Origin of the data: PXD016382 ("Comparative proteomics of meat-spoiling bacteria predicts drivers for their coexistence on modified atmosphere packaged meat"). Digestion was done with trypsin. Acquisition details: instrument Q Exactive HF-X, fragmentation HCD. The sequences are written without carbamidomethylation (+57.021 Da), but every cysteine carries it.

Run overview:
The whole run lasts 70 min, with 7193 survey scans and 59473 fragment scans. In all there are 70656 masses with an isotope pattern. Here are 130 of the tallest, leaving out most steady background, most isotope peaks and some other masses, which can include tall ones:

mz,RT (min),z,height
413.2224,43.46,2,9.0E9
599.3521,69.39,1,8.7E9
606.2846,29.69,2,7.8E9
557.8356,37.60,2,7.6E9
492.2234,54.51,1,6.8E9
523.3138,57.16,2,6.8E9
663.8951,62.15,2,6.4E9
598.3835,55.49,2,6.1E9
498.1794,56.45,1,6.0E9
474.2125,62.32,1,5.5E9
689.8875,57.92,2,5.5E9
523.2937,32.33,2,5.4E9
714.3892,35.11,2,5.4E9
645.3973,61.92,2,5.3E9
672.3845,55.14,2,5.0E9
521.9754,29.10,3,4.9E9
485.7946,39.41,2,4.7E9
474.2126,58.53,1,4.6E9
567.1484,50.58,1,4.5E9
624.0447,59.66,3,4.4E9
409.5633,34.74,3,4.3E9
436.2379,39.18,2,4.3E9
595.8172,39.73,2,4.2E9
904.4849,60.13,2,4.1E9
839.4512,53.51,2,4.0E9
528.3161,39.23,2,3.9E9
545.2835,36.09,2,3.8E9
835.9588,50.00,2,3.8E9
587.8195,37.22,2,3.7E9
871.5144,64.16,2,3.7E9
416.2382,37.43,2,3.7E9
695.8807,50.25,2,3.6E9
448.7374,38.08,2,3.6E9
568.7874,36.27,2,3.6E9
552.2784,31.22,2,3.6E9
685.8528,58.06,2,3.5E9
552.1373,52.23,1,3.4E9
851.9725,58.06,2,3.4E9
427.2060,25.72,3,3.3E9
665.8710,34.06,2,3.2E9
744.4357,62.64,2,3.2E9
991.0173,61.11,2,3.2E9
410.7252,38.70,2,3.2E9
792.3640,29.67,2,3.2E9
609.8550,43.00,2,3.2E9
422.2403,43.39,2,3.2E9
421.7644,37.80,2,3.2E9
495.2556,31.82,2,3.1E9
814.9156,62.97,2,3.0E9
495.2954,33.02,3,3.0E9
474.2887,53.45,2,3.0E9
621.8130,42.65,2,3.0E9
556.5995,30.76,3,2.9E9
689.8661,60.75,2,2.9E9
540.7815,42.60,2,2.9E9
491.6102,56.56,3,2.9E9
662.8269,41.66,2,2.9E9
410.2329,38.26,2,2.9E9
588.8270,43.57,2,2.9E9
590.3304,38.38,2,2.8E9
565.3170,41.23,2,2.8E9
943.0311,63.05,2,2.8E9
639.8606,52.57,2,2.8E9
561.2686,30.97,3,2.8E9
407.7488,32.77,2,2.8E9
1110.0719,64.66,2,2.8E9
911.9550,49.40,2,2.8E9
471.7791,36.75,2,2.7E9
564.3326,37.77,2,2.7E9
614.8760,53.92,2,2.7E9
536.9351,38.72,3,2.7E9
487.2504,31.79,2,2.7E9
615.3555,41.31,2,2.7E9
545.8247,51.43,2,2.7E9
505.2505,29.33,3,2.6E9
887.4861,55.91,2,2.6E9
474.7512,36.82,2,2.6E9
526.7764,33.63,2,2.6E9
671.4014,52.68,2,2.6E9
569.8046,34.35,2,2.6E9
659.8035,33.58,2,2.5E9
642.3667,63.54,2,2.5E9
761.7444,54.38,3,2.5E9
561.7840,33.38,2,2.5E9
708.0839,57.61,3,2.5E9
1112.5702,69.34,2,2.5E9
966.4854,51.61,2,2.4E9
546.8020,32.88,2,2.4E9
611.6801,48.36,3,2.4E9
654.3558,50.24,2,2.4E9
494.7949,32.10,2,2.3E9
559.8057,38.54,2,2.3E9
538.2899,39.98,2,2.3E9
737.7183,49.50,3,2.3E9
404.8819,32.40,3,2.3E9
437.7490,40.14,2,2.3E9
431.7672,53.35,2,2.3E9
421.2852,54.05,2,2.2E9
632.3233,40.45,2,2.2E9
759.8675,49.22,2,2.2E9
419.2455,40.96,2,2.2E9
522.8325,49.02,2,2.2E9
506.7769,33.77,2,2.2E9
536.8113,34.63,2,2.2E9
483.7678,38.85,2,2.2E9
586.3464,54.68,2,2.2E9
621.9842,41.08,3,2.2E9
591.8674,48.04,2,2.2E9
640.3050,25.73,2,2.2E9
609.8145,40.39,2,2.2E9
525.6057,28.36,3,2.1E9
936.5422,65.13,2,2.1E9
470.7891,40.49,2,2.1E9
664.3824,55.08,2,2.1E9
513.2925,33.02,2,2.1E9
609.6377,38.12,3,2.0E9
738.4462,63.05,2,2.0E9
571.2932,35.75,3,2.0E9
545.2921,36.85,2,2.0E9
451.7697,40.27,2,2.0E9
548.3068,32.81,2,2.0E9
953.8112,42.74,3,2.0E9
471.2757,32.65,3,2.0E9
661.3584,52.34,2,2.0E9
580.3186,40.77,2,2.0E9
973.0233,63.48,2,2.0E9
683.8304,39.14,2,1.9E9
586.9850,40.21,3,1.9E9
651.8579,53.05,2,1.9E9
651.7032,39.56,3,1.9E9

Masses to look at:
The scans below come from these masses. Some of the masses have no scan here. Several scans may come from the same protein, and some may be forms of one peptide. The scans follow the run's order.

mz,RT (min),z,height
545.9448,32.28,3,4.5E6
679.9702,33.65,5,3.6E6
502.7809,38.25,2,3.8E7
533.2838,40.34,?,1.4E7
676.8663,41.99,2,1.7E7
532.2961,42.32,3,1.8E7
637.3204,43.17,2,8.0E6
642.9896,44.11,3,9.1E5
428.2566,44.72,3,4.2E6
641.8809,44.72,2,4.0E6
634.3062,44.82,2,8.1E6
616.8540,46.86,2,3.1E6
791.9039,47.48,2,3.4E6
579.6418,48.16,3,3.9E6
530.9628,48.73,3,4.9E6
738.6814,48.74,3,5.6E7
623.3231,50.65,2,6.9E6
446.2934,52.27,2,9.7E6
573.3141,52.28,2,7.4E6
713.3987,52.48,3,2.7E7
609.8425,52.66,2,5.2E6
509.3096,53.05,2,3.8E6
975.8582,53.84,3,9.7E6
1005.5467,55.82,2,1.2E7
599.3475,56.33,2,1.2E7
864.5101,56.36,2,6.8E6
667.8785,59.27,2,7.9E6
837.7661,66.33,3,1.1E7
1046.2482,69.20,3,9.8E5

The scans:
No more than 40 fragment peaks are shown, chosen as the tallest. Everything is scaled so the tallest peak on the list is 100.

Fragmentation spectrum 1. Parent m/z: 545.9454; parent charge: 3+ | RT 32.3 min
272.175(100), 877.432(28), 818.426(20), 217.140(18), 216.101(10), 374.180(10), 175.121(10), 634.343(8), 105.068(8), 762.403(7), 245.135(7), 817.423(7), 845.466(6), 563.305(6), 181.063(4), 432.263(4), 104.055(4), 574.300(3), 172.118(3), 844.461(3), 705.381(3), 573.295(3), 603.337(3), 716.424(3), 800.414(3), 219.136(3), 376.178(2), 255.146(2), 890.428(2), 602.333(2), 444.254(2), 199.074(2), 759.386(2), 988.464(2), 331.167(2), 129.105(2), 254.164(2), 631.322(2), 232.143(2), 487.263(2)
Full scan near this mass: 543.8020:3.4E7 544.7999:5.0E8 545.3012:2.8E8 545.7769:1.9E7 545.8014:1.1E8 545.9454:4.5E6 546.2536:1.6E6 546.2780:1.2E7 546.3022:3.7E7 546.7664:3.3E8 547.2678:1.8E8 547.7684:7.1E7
Leading candidate: no reliable match

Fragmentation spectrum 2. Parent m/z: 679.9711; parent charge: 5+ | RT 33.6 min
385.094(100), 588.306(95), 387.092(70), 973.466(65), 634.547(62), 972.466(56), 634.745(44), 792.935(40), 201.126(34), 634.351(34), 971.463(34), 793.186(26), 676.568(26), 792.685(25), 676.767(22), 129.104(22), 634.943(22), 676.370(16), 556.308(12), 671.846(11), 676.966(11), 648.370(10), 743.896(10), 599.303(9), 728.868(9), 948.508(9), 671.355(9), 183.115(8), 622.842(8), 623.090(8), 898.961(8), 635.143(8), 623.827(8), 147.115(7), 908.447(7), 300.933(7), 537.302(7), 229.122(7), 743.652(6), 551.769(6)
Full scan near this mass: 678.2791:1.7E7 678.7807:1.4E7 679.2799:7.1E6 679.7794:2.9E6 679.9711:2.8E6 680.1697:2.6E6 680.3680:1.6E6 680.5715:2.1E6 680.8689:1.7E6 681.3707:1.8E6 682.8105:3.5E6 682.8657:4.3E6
Leading candidate: no reliable match

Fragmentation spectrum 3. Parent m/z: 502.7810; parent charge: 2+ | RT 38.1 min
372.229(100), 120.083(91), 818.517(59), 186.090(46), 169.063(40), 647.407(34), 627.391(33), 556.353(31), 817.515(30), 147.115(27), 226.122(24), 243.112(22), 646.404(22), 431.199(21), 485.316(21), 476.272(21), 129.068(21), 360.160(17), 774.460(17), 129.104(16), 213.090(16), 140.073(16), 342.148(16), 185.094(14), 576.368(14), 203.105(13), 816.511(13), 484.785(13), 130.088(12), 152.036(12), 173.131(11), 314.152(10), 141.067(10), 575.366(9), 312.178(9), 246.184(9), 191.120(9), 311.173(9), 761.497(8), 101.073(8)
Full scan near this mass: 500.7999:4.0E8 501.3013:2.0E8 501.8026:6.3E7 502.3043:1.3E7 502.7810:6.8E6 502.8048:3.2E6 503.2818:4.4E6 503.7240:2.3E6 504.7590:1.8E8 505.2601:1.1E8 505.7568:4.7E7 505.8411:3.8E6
Leading candidate: ETFAALPQK
Confidence: very high, 99%
From: ABC transporter permease (CKN69_11395, A0A2R8A0Z6)
Peak labels:
imm. Q 101.073
imm. F 120.083
y1-H2O+ 129.104
y1-NH3+ 130.088
y1+ 147.115
a2+ 203.105
b2-H2O+ 213.090
int. PQ 226.122
b3-H2O+ 360.160
y3+ 372.229
b4-H2O+ 431.199
y4+ 485.316
y5+ 556.353
y6+ 627.391
y7+ 774.460

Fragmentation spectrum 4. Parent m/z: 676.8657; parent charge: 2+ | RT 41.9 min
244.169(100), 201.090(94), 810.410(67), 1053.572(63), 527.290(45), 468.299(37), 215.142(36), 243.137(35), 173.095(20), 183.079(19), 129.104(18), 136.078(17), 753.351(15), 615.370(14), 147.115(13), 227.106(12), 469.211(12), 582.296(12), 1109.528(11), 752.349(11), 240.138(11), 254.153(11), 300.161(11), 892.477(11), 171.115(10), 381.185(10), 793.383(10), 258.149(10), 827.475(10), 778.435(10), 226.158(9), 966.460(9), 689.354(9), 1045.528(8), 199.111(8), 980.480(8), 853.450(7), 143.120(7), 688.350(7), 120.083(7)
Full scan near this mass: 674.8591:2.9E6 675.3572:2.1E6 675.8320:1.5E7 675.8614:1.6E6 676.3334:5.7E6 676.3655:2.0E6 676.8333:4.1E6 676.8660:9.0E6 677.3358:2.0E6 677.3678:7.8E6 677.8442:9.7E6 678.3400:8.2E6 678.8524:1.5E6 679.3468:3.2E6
Leading candidate: EAVPENQLLDPK
Confidence: high, 90%
From: ABC transporter permease (CKN69_11395, A0A2R8A0Z6)
Peak labels:
y1-H2O+ 129.104
int. AV-CO 143.120
y1+ 147.115
int. AV 171.115
a2+ 173.095
b2-H2O+ 183.079
int. PE-CO 199.111
b2+ 201.090
y2-H2O+ 226.158
int. PE 227.106
y2+ 244.169
b3+ 300.161
int. PENQ 469.211
y9++ 527.290
int. PENQL 582.296
y7+ 827.475
y9+ 1053.572
Looks chimeric with: YGNQNYFPPVR (2+, m/z 677.84): y4+ 468.299, y5+ 615.370, y6+ 778.435, y7+ 892.477

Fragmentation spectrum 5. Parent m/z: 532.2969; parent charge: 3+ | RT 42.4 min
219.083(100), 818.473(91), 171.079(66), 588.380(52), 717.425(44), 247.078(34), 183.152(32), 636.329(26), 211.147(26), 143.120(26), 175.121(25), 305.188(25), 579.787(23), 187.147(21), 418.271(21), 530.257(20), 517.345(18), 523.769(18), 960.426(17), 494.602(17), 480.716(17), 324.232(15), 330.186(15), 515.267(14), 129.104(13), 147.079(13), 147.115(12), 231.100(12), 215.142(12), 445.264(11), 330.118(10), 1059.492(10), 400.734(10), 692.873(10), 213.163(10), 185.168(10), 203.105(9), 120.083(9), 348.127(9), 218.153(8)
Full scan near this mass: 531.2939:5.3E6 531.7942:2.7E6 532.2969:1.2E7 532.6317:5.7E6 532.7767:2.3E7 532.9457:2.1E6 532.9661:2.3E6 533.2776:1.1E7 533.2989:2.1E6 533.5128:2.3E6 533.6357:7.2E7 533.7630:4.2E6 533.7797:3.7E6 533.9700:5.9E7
Leading candidate: IPLLVVSGNHDSSTR
Confidence: high, 90%
From: Nuclease SbcCD subunit D (sbcD, A0A2R7ZZT4)
Peak labels:
y1+ 175.121
a2+ 183.152
b2+ 211.147
b3+ 324.232
y9++ 480.716
y14+++ 494.602
y11++ 579.787
y12++ 636.329
y13++ 692.873
y9+ 960.426
y10+ 1059.492
Looks chimeric with: DMTEAVLSAK (2+, m/z 532.78): y1+ 147.115, y2+ 218.153, b2+ 247.078, y3+ 305.188, b3+ 348.127, y4+ 418.271, y5+ 517.345, y6+ 588.380, y7+ 717.425, y8+ 818.473

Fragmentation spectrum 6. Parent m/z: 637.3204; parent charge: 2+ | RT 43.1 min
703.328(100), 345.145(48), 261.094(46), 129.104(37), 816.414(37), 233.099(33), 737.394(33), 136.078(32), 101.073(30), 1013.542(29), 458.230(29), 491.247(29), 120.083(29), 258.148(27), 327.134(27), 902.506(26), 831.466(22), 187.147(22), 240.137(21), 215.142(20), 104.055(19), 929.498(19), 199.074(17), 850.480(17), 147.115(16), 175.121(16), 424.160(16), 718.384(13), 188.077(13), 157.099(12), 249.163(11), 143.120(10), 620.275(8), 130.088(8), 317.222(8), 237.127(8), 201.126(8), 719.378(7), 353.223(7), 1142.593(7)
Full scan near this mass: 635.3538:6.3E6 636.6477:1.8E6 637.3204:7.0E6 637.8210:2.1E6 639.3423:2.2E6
Leading candidate: DTQIIPDAMNR
Confidence: high, 95%
From: Nuclease SbcCD subunit D (sbcD, A0A2R7ZZT4)
Peak labels:
imm. Q 101.073
imm. M 104.055
y1+ 175.121
b2-H2O+ 199.074
b3-H2O+ 327.134
b3+ 345.145
b4+ 458.230
y4+ 491.247
y6+ 703.328
y7+ 816.414
y8+ 929.498
Looks chimeric with: MEYIYQEGLK (2+, m/z 637.31): y1+ 147.115, b2+ 261.094, y3+ 317.222, b3+ 424.160, y6+ 737.394, y7+ 850.480, y8+ 1013.542, y9+ 1142.593

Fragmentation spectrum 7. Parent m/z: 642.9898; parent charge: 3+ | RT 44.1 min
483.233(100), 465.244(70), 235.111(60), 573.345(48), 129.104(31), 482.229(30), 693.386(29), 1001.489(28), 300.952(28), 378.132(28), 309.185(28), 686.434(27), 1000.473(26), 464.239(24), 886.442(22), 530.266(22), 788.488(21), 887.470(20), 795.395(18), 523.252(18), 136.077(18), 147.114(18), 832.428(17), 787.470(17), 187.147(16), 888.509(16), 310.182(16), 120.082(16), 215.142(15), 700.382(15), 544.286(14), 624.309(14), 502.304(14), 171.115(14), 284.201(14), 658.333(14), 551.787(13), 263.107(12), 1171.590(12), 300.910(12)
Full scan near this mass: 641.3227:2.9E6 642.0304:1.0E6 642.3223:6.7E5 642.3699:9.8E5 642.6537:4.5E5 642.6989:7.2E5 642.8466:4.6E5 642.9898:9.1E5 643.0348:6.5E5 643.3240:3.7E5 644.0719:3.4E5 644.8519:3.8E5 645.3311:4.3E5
Leading candidate: DFDYVALGHLHNPNASR via the M+1 peak
Confidence: high, 90%
From: Nuclease SbcCD subunit D (sbcD, A0A2R7ZZT4)
Peak labels:
imm. F 120.082
imm. Y 136.077
a2+ 235.111
b2+ 263.107
int. VAL 284.201
b3+ 378.132
y5+ 544.286
y10++ 551.787
y6+ 658.333
y13++ 693.386
y7+ 795.395
y15++ 832.428
b9-H2O+ 1000.473

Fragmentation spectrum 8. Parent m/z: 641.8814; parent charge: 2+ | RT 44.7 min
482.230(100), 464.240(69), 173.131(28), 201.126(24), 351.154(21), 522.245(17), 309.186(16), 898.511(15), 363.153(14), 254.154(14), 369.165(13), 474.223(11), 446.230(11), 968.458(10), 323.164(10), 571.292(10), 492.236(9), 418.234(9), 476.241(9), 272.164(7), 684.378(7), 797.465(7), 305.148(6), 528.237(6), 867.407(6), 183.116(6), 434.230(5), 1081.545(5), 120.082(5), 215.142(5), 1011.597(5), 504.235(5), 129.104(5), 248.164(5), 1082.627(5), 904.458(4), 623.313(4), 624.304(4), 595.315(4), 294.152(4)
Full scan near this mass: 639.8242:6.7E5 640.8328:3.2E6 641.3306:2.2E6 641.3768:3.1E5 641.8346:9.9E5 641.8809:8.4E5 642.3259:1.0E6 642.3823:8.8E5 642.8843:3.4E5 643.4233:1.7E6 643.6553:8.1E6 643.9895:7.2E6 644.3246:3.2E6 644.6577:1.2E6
Leading candidate: LSALTLIHGETK
Confidence: very high, 99%
From: ABC transporter permease (CKN69_11395, A0A2R8A0Z6)
Peak labels:
y1-H2O+ 129.104
a2+ 173.131
b2-H2O+ 183.116
b2+ 201.126
y2+ 248.164
b3-H2O+ 254.154
b3+ 272.164
y4+ 434.230
y5+ 571.292
y6+ 684.378
y7+ 797.465
y8+ 898.511
y9+ 1011.597
y10+ 1082.627

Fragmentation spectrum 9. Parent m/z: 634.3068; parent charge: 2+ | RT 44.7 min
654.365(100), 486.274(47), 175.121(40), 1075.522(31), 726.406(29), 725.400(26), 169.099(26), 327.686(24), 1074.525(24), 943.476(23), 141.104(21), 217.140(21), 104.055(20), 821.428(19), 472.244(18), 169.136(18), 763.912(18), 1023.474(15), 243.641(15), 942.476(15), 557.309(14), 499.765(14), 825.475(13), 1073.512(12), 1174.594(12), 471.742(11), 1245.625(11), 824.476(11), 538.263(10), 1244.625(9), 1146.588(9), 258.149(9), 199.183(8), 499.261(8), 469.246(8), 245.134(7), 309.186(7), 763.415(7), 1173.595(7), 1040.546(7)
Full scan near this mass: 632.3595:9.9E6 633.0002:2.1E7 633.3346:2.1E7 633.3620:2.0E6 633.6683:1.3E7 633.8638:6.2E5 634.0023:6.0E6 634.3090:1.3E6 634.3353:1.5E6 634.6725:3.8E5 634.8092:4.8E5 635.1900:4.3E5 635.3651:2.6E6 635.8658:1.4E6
Leading candidate: IMDEIQFDEK
Confidence: low, 60%
From: ABC transporter permease (CKN69_11395, A0A2R8A0Z6), if the peptide is right
Peak labels:
imm. M 104.055
a2+ 217.140
b2+ 245.134
y2-H2O+ 258.149
y8+ 1023.474

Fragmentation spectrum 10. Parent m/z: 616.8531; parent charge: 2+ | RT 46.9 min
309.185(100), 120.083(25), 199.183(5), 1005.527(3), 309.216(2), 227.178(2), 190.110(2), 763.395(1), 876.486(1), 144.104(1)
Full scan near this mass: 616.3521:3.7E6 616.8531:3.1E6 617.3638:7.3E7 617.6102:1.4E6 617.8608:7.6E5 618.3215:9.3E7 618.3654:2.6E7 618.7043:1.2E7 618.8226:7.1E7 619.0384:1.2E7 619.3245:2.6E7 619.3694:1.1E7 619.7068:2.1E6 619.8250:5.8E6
Leading candidate: LIELTDEGTLK via the M+1 peak
Confidence: low, 55%
From: Nuclease SbcCD subunit D (sbcD, A0A2R7ZZT4), if the peptide is right
Peak labels:
a2+ 199.183
b2+ 227.178
y7+ 763.395
y9+ 1005.527

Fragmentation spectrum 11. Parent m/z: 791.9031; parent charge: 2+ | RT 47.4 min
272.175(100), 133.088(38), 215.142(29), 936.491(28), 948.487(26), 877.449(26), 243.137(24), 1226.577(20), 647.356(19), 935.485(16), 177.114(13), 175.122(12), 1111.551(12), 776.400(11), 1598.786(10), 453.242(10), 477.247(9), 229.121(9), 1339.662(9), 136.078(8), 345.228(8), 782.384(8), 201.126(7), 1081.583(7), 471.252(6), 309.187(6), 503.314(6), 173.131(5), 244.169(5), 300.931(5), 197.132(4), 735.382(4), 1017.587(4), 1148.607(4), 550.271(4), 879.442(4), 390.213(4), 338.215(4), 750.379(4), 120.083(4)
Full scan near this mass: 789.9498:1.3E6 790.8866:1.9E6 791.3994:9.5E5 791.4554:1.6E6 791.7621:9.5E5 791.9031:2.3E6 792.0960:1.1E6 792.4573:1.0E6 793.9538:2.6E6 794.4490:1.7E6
Leading candidate: EIIDYATEGLSSGAR via the M+1 peak
Confidence: very high, 99%
From: Peptidase S51 dipeptidase E (CKN69_06785, A0A5F0MFH6)
Peak labels:
imm. Y 136.078
int. LS-CO 173.131
y1+ 175.122
int. LS 201.126
a2+ 215.142
int. ID 229.121
b2+ 243.137
b3-H2O+ 338.215
y4+ 390.213
b4-H2O+ 453.242
b4+ 471.252
y5+ 477.247
y7+ 647.356
y8+ 776.400
y9+ 877.449
y10+ 948.487
y11+ 1111.551
y12+ 1226.577
y13+ 1339.662

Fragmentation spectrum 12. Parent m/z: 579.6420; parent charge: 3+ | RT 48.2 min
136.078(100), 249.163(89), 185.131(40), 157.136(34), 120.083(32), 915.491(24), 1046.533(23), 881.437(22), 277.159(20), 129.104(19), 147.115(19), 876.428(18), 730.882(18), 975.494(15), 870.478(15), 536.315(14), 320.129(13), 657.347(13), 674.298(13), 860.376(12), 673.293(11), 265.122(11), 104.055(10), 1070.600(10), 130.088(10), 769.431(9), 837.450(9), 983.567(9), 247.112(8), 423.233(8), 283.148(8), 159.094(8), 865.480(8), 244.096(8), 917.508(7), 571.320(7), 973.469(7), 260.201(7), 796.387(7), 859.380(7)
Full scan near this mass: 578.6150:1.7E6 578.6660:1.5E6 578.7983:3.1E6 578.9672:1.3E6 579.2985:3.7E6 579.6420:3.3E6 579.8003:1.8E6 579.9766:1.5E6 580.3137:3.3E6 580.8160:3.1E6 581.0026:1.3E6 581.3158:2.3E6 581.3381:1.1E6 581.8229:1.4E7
Leading candidate: LYFGDASLTTHELAAK
Confidence: very high, 99%
From: Nuclease SbcCD subunit D (sbcD, A0A2R7ZZT4)
Peak labels:
imm. F 120.083
y1-H2O+ 129.104
y1-NH3+ 130.088
imm. Y 136.078
y1+ 147.115
int. LA-CO 157.136
int. LA 185.131
int. GDA 244.096
a2+ 249.163
b2+ 277.159
int. FGD 320.129
y11++ 571.320
y13++ 657.347
y14++ 730.882
y7+ 769.431
y8+ 870.478
y9+ 983.567
y10+ 1070.600

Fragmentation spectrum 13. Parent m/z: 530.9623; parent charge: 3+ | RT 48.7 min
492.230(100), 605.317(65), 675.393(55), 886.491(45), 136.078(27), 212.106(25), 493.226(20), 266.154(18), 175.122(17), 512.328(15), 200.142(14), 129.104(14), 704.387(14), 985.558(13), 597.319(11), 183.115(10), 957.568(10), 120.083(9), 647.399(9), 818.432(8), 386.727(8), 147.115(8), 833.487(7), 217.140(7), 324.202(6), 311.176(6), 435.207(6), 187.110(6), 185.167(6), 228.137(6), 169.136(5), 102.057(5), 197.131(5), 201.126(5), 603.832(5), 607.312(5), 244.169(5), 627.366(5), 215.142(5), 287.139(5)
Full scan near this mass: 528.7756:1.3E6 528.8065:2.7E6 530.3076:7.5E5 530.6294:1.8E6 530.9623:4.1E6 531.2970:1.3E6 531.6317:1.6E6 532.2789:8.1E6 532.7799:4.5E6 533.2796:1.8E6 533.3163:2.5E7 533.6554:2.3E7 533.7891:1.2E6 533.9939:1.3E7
Leading candidate: LREIYPNVLGMER via the M+1 peak
Confidence: very high, 99%
From: Nuclease SbcCD subunit D (sbcD, A0A2R7ZZT4)
Peak labels:
imm. E 102.057
imm. Y 136.078
y1+ 175.122
int. PN 212.106
y2-NH3+ 287.139
int. PNV 311.176
b6++ 386.727
y3+ 435.207
y4+ 492.230
b4+ 512.328
y5+ 605.317
a5+ 647.399
b5+ 675.393
y6+ 704.387
y7+ 818.432
b7+ 886.491
a8+ 957.568
b8+ 985.558

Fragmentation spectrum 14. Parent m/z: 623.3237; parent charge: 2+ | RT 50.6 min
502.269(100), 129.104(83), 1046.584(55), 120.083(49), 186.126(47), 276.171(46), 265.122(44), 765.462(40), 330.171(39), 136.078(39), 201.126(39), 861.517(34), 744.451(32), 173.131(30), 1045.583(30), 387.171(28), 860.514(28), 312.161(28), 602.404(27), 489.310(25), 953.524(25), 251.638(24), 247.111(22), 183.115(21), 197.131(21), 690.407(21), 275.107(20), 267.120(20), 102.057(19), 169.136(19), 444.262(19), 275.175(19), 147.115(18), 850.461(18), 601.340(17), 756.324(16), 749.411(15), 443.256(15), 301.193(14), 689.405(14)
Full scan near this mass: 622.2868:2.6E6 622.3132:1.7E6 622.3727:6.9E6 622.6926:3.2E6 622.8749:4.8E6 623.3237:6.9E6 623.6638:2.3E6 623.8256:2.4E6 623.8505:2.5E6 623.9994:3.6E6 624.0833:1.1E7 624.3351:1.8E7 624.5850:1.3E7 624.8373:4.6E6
Leading candidate: EYGMYLTLGAK
Confidence: very high, 99%
From: ABC transporter permease (CKN69_11395, A0A2R8A0Z6)
Peak labels:
a1+ 102.057
y1-H2O+ 129.104
imm. Y 136.078
y1+ 147.115
y2-NH3+ 201.126
a2+ 265.122
b2-H2O+ 275.107
y3+ 275.175
y5+ 489.310
y7+ 765.462
y9+ 953.524

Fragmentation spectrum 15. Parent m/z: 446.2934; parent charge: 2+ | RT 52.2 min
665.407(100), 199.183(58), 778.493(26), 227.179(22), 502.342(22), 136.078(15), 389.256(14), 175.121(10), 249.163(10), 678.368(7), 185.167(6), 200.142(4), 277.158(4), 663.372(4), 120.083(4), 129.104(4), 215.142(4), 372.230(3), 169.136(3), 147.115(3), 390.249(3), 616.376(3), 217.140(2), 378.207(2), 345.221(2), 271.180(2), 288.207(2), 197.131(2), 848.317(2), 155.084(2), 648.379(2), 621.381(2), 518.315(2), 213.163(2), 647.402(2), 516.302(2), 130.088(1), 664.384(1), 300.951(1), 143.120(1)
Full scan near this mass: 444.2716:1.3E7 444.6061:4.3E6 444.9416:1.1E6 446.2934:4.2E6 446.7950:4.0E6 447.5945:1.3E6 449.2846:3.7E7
Leading candidate: ILYLTLR
Confidence: moderate, 75%
Runners-up: LLYITLR (very low, 20%)
From: Peptidase S51 dipeptidase E (CKN69_06785, A0A5F0MFH6)
Peak labels (best match):
imm. Y 136.078
y1+ 175.121
int. LT-H2O 197.131
a2+ 199.183
int. LT 215.142
b2+ 227.179
int. LY-CO 249.163
y2-NH3+ 271.180
int. LY 277.158
y2+ 288.207
b3-H2O+ 372.230
int. YLT 378.207
y3+ 389.256
y4+ 502.342
y5-H2O+ 647.402
y5-NH3+ 648.379
y5+ 665.407
y6+ 778.493

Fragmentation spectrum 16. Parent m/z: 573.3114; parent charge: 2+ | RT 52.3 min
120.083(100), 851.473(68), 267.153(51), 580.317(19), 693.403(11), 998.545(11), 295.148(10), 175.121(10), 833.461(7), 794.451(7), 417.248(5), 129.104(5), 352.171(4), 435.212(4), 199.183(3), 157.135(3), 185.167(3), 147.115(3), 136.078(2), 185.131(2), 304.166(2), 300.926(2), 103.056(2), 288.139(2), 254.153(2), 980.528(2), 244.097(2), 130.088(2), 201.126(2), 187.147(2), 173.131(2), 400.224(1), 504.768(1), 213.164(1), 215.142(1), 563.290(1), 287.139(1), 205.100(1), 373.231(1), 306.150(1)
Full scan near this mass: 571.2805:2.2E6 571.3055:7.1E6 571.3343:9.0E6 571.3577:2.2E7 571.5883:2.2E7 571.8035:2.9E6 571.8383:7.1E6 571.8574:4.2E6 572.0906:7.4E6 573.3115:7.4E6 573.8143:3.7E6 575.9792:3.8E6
Leading candidate: FFGTIYIER
Confidence: very high, 99%
From: Peptidase S51 dipeptidase E (CKN69_06785, A0A5F0MFH6)
Peak labels:
imm. F 120.083
imm. Y 136.078
y1+ 175.121
int. TI-CO 187.147
int. FG 205.100
int. TI 215.142
a2+ 267.153
y2-NH3+ 287.139
int. FGT-H2O 288.139
b2+ 295.148
y2+ 304.166
int. FGT 306.150
b3+ 352.171
y3-NH3+ 400.224
y3+ 417.248
b4-H2O+ 435.212
y4-NH3+ 563.290
y4+ 580.317
y5+ 693.403
y6+ 794.451
y7-H2O+ 833.461
y7+ 851.473
y8-H2O+ 980.528
y8+ 998.545

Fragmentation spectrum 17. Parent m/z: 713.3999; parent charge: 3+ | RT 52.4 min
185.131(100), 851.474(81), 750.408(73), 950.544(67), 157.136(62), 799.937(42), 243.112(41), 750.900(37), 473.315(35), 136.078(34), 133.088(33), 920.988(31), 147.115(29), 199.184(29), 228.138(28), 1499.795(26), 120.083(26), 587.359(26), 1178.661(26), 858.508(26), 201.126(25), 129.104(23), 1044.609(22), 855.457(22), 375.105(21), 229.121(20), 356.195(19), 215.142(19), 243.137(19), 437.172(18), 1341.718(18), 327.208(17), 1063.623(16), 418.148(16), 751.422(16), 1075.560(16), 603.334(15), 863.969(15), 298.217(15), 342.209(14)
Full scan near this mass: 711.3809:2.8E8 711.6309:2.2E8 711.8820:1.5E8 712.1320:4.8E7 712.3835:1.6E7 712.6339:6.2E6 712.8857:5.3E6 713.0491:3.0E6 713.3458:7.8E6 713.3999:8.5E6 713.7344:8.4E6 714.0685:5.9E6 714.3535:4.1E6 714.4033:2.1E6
Leading candidate: LALNQVSAYDIVTYNPTKK
Confidence: very high, 99%
From: ABC transporter permease (CKN69_11395, A0A2R8A0Z6)
Peak labels:
y1-H2O+ 129.104
imm. Y 136.078
y1+ 147.115
a2+ 157.136
b2+ 185.131
int. VT 201.126
int. LN 228.138
int. DI 229.121
int. NQ 243.112
b3+ 298.217
int. PTK 327.208
int. LNQ 356.195
int. SAYD 437.172
y4+ 473.315
y5+ 587.359
y13++ 750.408
y14++ 799.937
y7+ 851.474
y15-NH3++ 855.457
y15++ 863.969
y16++ 920.988
y8+ 950.544
y9+ 1063.623
b10+ 1075.560
y10+ 1178.661
y11+ 1341.718
y13+ 1499.795

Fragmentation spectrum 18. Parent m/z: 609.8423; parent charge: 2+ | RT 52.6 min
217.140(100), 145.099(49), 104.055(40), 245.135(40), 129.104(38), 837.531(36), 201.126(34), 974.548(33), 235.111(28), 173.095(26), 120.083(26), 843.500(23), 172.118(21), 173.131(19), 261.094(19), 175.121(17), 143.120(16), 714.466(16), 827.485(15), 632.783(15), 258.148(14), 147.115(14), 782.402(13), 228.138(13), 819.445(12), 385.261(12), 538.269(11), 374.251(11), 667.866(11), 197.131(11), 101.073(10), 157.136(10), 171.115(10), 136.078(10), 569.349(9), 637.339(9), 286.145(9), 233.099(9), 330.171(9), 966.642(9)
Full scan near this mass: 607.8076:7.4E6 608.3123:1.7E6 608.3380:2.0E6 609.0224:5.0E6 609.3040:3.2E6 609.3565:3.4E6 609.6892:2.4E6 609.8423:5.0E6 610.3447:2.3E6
Leading candidate: MLMELNIVQK
Confidence: high, 90%
From: Nuclease SbcCD subunit D (sbcD, A0A2R7ZZT4)
Peak labels:
imm. M 104.055
y1+ 147.115
a2+ 217.140
b2+ 245.135
y2-NH3+ 258.148
y7+ 843.500
y8+ 974.548

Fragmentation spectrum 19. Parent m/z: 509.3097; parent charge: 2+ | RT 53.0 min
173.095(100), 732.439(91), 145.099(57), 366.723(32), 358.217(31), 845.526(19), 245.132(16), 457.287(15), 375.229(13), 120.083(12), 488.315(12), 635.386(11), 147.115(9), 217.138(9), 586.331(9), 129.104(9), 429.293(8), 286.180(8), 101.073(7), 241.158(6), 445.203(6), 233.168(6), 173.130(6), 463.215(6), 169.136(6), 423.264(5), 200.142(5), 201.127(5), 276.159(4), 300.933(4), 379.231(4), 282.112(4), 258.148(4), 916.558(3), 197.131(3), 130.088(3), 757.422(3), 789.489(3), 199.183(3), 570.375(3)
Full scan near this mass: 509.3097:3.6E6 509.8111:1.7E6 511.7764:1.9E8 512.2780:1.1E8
Leading candidate: TALPFLVEK
Confidence: very high, 99%
From: ABC transporter permease (CKN69_11395, A0A2R8A0Z6)
Peak labels:
imm. F 120.083
y1-H2O+ 129.104
y1-NH3+ 130.088
a2+ 145.099
y1+ 147.115
b2+ 173.095
int. PF-CO 217.138
int. PF 245.132
y2-H2O+ 258.148
y2+ 276.159
b3+ 286.180
int. LPF 358.217
y6++ 366.723
y3+ 375.229
y7++ 423.264
int. PFLV 457.287
y4+ 488.315
int. PFLVE 586.331
y5+ 635.386
y6+ 732.439
y7+ 845.526
y8+ 916.558

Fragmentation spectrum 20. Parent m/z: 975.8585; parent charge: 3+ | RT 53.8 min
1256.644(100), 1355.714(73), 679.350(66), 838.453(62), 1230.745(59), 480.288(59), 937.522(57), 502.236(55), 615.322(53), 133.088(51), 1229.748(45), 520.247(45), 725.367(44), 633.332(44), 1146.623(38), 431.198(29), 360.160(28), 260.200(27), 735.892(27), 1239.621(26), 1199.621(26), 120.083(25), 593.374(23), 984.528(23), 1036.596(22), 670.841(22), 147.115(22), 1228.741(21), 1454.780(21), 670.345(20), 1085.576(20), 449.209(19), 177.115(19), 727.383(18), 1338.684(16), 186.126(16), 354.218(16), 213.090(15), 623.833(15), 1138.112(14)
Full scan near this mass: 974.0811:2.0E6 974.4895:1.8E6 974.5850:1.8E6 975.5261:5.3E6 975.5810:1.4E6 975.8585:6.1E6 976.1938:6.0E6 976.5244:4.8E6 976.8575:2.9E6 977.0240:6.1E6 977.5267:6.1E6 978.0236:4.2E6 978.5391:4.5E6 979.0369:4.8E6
Leading candidate: ETFAALPQKENQLVVGNTNNYIGYLK via the M+1 peak
Confidence: very high, 99%
From: ABC transporter permease (CKN69_11395, A0A2R8A0Z6)
Peak labels:
imm. F 120.083
y1+ 147.115
b2-H2O+ 213.090
y2+ 260.200
int. PQK 354.218
b3-H2O+ 360.160
b4-H2O+ 431.198
b4+ 449.209
y4+ 480.288
b5-H2O+ 502.236
b5+ 520.247
y5+ 593.374
b11++ 615.322
b6+ 633.332
b12-H2O++ 670.345
b12-NH3++ 670.841
b12++ 679.350
int. PQKENQ 725.367
b13-NH3++ 727.383
b13++ 735.892
y8+ 984.528
y9+ 1085.576
y20-NH3++ 1138.112
y20++ 1146.623
y10+ 1199.621
y11-NH3+ 1239.621
y11+ 1256.644
y12-NH3+ 1338.684
y12+ 1355.714
y13+ 1454.780

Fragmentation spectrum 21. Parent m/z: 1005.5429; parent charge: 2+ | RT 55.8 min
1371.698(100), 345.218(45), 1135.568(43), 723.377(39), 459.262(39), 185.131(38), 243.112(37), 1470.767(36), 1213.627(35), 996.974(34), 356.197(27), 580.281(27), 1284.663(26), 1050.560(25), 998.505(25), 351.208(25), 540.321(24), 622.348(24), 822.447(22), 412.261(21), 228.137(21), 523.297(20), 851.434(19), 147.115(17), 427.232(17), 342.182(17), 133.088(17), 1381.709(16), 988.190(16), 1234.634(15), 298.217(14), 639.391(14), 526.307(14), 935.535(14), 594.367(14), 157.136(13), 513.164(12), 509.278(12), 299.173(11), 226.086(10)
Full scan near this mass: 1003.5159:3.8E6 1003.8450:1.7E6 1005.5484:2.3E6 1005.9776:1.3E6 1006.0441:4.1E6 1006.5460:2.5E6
Compared with scan 17, the neutral mass is about 128.11 Da lighter. The peaks in common include scan 17's b2+, b3+ and y1+. Shifted by that mass: scan 17's y5+ to 459.262 (y4+ here), y7+ to 723.377 (y6+ here), y8+ to 822.447 (y7+ here), y9+ to 935.535 (y8+ here), y10+ to 1050.560 (y9+ here).
Leading candidate: LALNQVSAYDIVTYNPTK
Confidence: very high, 99%
From: ABC transporter permease (CKN69_11395, A0A2R8A0Z6)
Peak labels:
y1+ 147.115
a2+ 157.136
b2+ 185.131
int. LN 228.137
int. NQ 243.112
b3+ 298.217
int. ALN 299.173
int. NQV 342.182
y3+ 345.218
int. LNQ 356.197
b4+ 412.261
int. ALNQ 427.232
y4+ 459.262
b5-NH3+ 523.297
b5+ 540.321
b6+ 639.391
y6+ 723.377
y7+ 822.447
y8+ 935.535
y9+ 1050.560
y10+ 1213.627
y11+ 1284.663
y12+ 1371.698
y13+ 1470.767
Looks chimeric with: ENGDDVFVHFSAIGGDGFK (2+, m/z 1005.98): y3+ 351.208, y6+ 580.281, y9+ 851.434, y10+ 998.505, y11+ 1135.568, y12+ 1234.634, y13+ 1381.709

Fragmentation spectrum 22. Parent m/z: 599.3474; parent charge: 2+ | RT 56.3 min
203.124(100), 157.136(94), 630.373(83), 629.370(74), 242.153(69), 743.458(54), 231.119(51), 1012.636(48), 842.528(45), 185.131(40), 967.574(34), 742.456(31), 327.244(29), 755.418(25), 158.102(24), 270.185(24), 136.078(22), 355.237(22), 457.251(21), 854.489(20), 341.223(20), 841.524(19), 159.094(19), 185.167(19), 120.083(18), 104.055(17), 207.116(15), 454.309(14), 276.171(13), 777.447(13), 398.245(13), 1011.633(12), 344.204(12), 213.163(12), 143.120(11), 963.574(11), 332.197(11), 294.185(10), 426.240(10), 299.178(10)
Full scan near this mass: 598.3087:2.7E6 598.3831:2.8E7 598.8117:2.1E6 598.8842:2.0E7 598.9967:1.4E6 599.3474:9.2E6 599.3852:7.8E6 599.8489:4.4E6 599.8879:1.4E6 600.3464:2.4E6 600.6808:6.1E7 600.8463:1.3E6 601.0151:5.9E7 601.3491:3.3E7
Leading candidate: YANTFLLSLR
Confidence: low, 45%
From: ABC transporter permease (CKN69_11395, A0A2R8A0Z6), if the peptide is right
Peak labels:
imm. F 120.083
imm. Y 136.078
a2+ 207.116
y8+ 963.574

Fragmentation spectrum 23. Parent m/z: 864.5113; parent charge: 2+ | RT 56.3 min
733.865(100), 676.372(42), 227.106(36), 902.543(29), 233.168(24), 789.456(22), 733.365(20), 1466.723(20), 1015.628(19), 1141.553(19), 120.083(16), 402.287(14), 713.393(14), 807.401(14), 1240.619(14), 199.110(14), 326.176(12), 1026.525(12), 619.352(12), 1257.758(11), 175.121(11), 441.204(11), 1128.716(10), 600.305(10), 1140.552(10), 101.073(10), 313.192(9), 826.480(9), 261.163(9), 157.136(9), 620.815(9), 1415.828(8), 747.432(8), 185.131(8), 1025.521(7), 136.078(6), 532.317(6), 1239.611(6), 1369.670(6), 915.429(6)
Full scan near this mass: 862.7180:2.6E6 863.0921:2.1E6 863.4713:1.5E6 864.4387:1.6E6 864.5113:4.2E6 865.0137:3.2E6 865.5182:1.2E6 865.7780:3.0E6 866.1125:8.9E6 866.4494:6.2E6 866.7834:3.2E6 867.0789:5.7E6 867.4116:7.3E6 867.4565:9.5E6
Leading candidate: AIQSAELILIGSGNTLK
Confidence: very high, 99%
From: Peptidase S51 dipeptidase E (CKN69_06785, A0A5F0MFH6)
Peak labels:
imm. Q 101.073
a2+ 157.136
b2+ 185.131
b3+ 313.192
y5+ 532.317
b6+ 600.305
y6+ 619.352
y7+ 676.372
b7+ 713.393
y8+ 789.456
b8+ 826.480
y9+ 902.543
y10+ 1015.628
y11+ 1128.716
y12+ 1257.758
y14+ 1415.828

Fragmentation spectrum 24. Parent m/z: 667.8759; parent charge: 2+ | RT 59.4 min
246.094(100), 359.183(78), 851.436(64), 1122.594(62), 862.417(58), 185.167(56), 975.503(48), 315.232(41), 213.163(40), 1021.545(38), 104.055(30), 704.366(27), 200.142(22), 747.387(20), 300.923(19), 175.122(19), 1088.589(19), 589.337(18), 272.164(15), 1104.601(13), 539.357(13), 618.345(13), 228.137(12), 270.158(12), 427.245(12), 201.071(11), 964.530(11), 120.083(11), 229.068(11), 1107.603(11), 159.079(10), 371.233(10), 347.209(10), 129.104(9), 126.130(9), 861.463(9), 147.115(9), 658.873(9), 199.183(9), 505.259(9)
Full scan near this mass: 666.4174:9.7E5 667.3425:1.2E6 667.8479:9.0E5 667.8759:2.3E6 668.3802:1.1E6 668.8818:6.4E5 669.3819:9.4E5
Leading candidate: VLTGLFDELTAR
Confidence: very high, 99%
From: Nuclease SbcCD subunit D (sbcD, A0A2R7ZZT4)
Peak labels:
imm. F 120.083
y1+ 175.122
a2+ 185.167
b2+ 213.163
int. LTG 272.164
y3+ 347.209
b4+ 371.233
y5+ 589.337
y11++ 618.345
precursor-H2O++ 658.873
y6+ 704.366
y7+ 851.436
y8+ 964.530
y9+ 1021.545
y10+ 1122.594

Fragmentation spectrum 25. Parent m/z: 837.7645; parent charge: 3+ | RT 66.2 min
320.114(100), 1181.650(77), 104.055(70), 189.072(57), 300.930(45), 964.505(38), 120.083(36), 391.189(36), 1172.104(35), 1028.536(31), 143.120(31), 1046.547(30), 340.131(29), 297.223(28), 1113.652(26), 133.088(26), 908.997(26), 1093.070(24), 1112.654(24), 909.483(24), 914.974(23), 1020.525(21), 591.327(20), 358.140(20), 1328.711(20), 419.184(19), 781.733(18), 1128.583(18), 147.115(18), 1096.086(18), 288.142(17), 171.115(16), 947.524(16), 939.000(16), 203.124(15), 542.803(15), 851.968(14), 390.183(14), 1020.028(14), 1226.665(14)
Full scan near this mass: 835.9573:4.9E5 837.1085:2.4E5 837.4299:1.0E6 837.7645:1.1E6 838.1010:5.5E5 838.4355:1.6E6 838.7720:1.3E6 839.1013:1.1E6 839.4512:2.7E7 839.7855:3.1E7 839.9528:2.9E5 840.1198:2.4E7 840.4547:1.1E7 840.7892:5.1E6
Leading candidate: MGMVFQNFNLFPHMTVLENLK via the M+1 peak
Confidence: high, 90%
From: Amino acid ABC transporter ATP-binding protein (glnQ, A0A2R7ZZJ8)
Peak labels:
imm. M 104.055
imm. F 120.083
y1+ 147.115
b2+ 189.072
int. GMV 288.142
b3+ 320.114
int. FQN 390.183
a4+ 391.189
b4+ 419.184
y9++ 542.803
y10++ 591.327
y14++ 851.968
y15++ 908.997
y8+ 947.524
y16-NH3++ 964.505
y17++ 1046.547
y18++ 1096.086
y10+ 1181.650
y11+ 1328.711

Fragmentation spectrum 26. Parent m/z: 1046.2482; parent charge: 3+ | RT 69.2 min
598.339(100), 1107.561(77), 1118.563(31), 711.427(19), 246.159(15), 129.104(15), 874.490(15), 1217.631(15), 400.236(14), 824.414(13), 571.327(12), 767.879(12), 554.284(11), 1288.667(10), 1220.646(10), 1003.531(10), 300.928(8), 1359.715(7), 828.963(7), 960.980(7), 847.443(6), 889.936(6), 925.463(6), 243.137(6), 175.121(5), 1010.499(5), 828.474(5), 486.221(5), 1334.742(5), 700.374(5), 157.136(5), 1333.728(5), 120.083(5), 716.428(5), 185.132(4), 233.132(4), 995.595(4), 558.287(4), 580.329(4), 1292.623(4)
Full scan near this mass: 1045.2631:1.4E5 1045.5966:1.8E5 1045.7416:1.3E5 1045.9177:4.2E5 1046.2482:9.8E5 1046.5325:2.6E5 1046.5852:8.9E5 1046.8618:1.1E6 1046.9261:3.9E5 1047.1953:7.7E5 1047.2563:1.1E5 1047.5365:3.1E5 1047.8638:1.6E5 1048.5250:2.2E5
Leading candidate: IEDSLKPIVLGNTQFFLLPYFEPIDAR via the M+1 peak
Confidence: high, 85%
From: Nuclease SbcCD subunit D (sbcD, A0A2R7ZZT4)
Peak labels:
imm. F 120.083
y1+ 175.121
b2+ 243.137
y2+ 246.159
y9++ 554.284
b5+ 558.287
y5+ 571.327
y6+ 700.374
y7+ 847.443
b9+ 995.595
y8+ 1010.499
y9+ 1107.561
y10+ 1220.646
y11+ 1333.728
y11+ 13C 1334.742

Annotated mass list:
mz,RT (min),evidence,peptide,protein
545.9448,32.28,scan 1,unknown,-
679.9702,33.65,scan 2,unknown,-
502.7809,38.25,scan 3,ETFAALPQK,ABC transporter permease (A0A2R8A0Z6)
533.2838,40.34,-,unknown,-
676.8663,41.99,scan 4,EAVPENQLLDPK,ABC transporter permease (A0A2R8A0Z6)
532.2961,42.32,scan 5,IPLLVVSGNHDSSTR,sbcD
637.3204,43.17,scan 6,DTQIIPDAMNR,sbcD
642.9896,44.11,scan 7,DFDYVALGHLHNPNASR via the M+1 peak,sbcD
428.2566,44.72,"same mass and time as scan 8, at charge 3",LSALTLIHGETK,ABC transporter permease (A0A2R8A0Z6)
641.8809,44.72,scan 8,LSALTLIHGETK,ABC transporter permease (A0A2R8A0Z6)
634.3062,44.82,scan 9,IMDEIQFDEK (uncertain),"ABC transporter permease (A0A2R8A0Z6), if the peptide is right"
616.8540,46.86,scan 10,LIELTDEGTLK via the M+1 peak (uncertain),"sbcD, if the peptide is right"
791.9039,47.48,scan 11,EIIDYATEGLSSGAR via the M+1 peak,Peptidase S51 dipeptidase E (A0A5F0MFH6)
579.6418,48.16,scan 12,LYFGDASLTTHELAAK,sbcD
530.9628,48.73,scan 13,LREIYPNVLGMER via the M+1 peak,sbcD
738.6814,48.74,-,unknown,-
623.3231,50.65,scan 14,EYGMYLTLGAK,ABC transporter permease (A0A2R8A0Z6)
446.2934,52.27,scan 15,ILYLTLR (I or L uncertain),Peptidase S51 dipeptidase E (A0A5F0MFH6)
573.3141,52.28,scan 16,FFGTIYIER,Peptidase S51 dipeptidase E (A0A5F0MFH6)
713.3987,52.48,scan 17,LALNQVSAYDIVTYNPTKK,ABC transporter permease (A0A2R8A0Z6)
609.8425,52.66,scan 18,MLMELNIVQK,sbcD
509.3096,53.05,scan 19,TALPFLVEK,ABC transporter permease (A0A2R8A0Z6)
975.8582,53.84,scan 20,ETFAALPQKENQLVVGNTNNYIGYLK via the M+1 peak,ABC transporter permease (A0A2R8A0Z6)
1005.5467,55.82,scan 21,LALNQVSAYDIVTYNPTK,ABC transporter permease (A0A2R8A0Z6)
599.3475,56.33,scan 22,YANTFLLSLR (only a guess),"ABC transporter permease (A0A2R8A0Z6), if the peptide is right"
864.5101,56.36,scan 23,AIQSAELILIGSGNTLK,Peptidase S51 dipeptidase E (A0A5F0MFH6)
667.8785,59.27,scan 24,VLTGLFDELTAR,sbcD
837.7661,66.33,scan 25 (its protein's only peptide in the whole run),MGMVFQNFNLFPHMTVLENLK via the M+1 peak,glnQ (rests on one peptide)
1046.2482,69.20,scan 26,IEDSLKPIVLGNTQFFLLPYFEPIDAR via the M+1 peak,sbcD

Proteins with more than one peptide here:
- Scans 3, 4, 8, 14, 17, 19, 20 and 21: 8 peptides of ABC transporter permease (CKN69_11395, A0A2R8A0Z6). These scans cover residues 86-96, 178-189, 246-254, 311-329, 388-399 and 434-459 of its 616 residues. Scans 9 and 22 may belong here too.
- Scans 5, 6, 7, 12, 13, 18, 24 and 26: 8 peptides of Nuclease SbcCD subunit D (sbcD, A0A2R7ZZT4). These scans cover residues 66-90, 109-151, 202-218, 268-279 and 297-320 of its 383 residues. Scan 10 may belong here too.
- Scans 11, 15, 16 and 23: 4 peptides of Peptidase S51 dipeptidase E (CKN69_06785, A0A5F0MFH6). These scans cover residues 21-42, 81-97 and 203-211 of its 220 residues.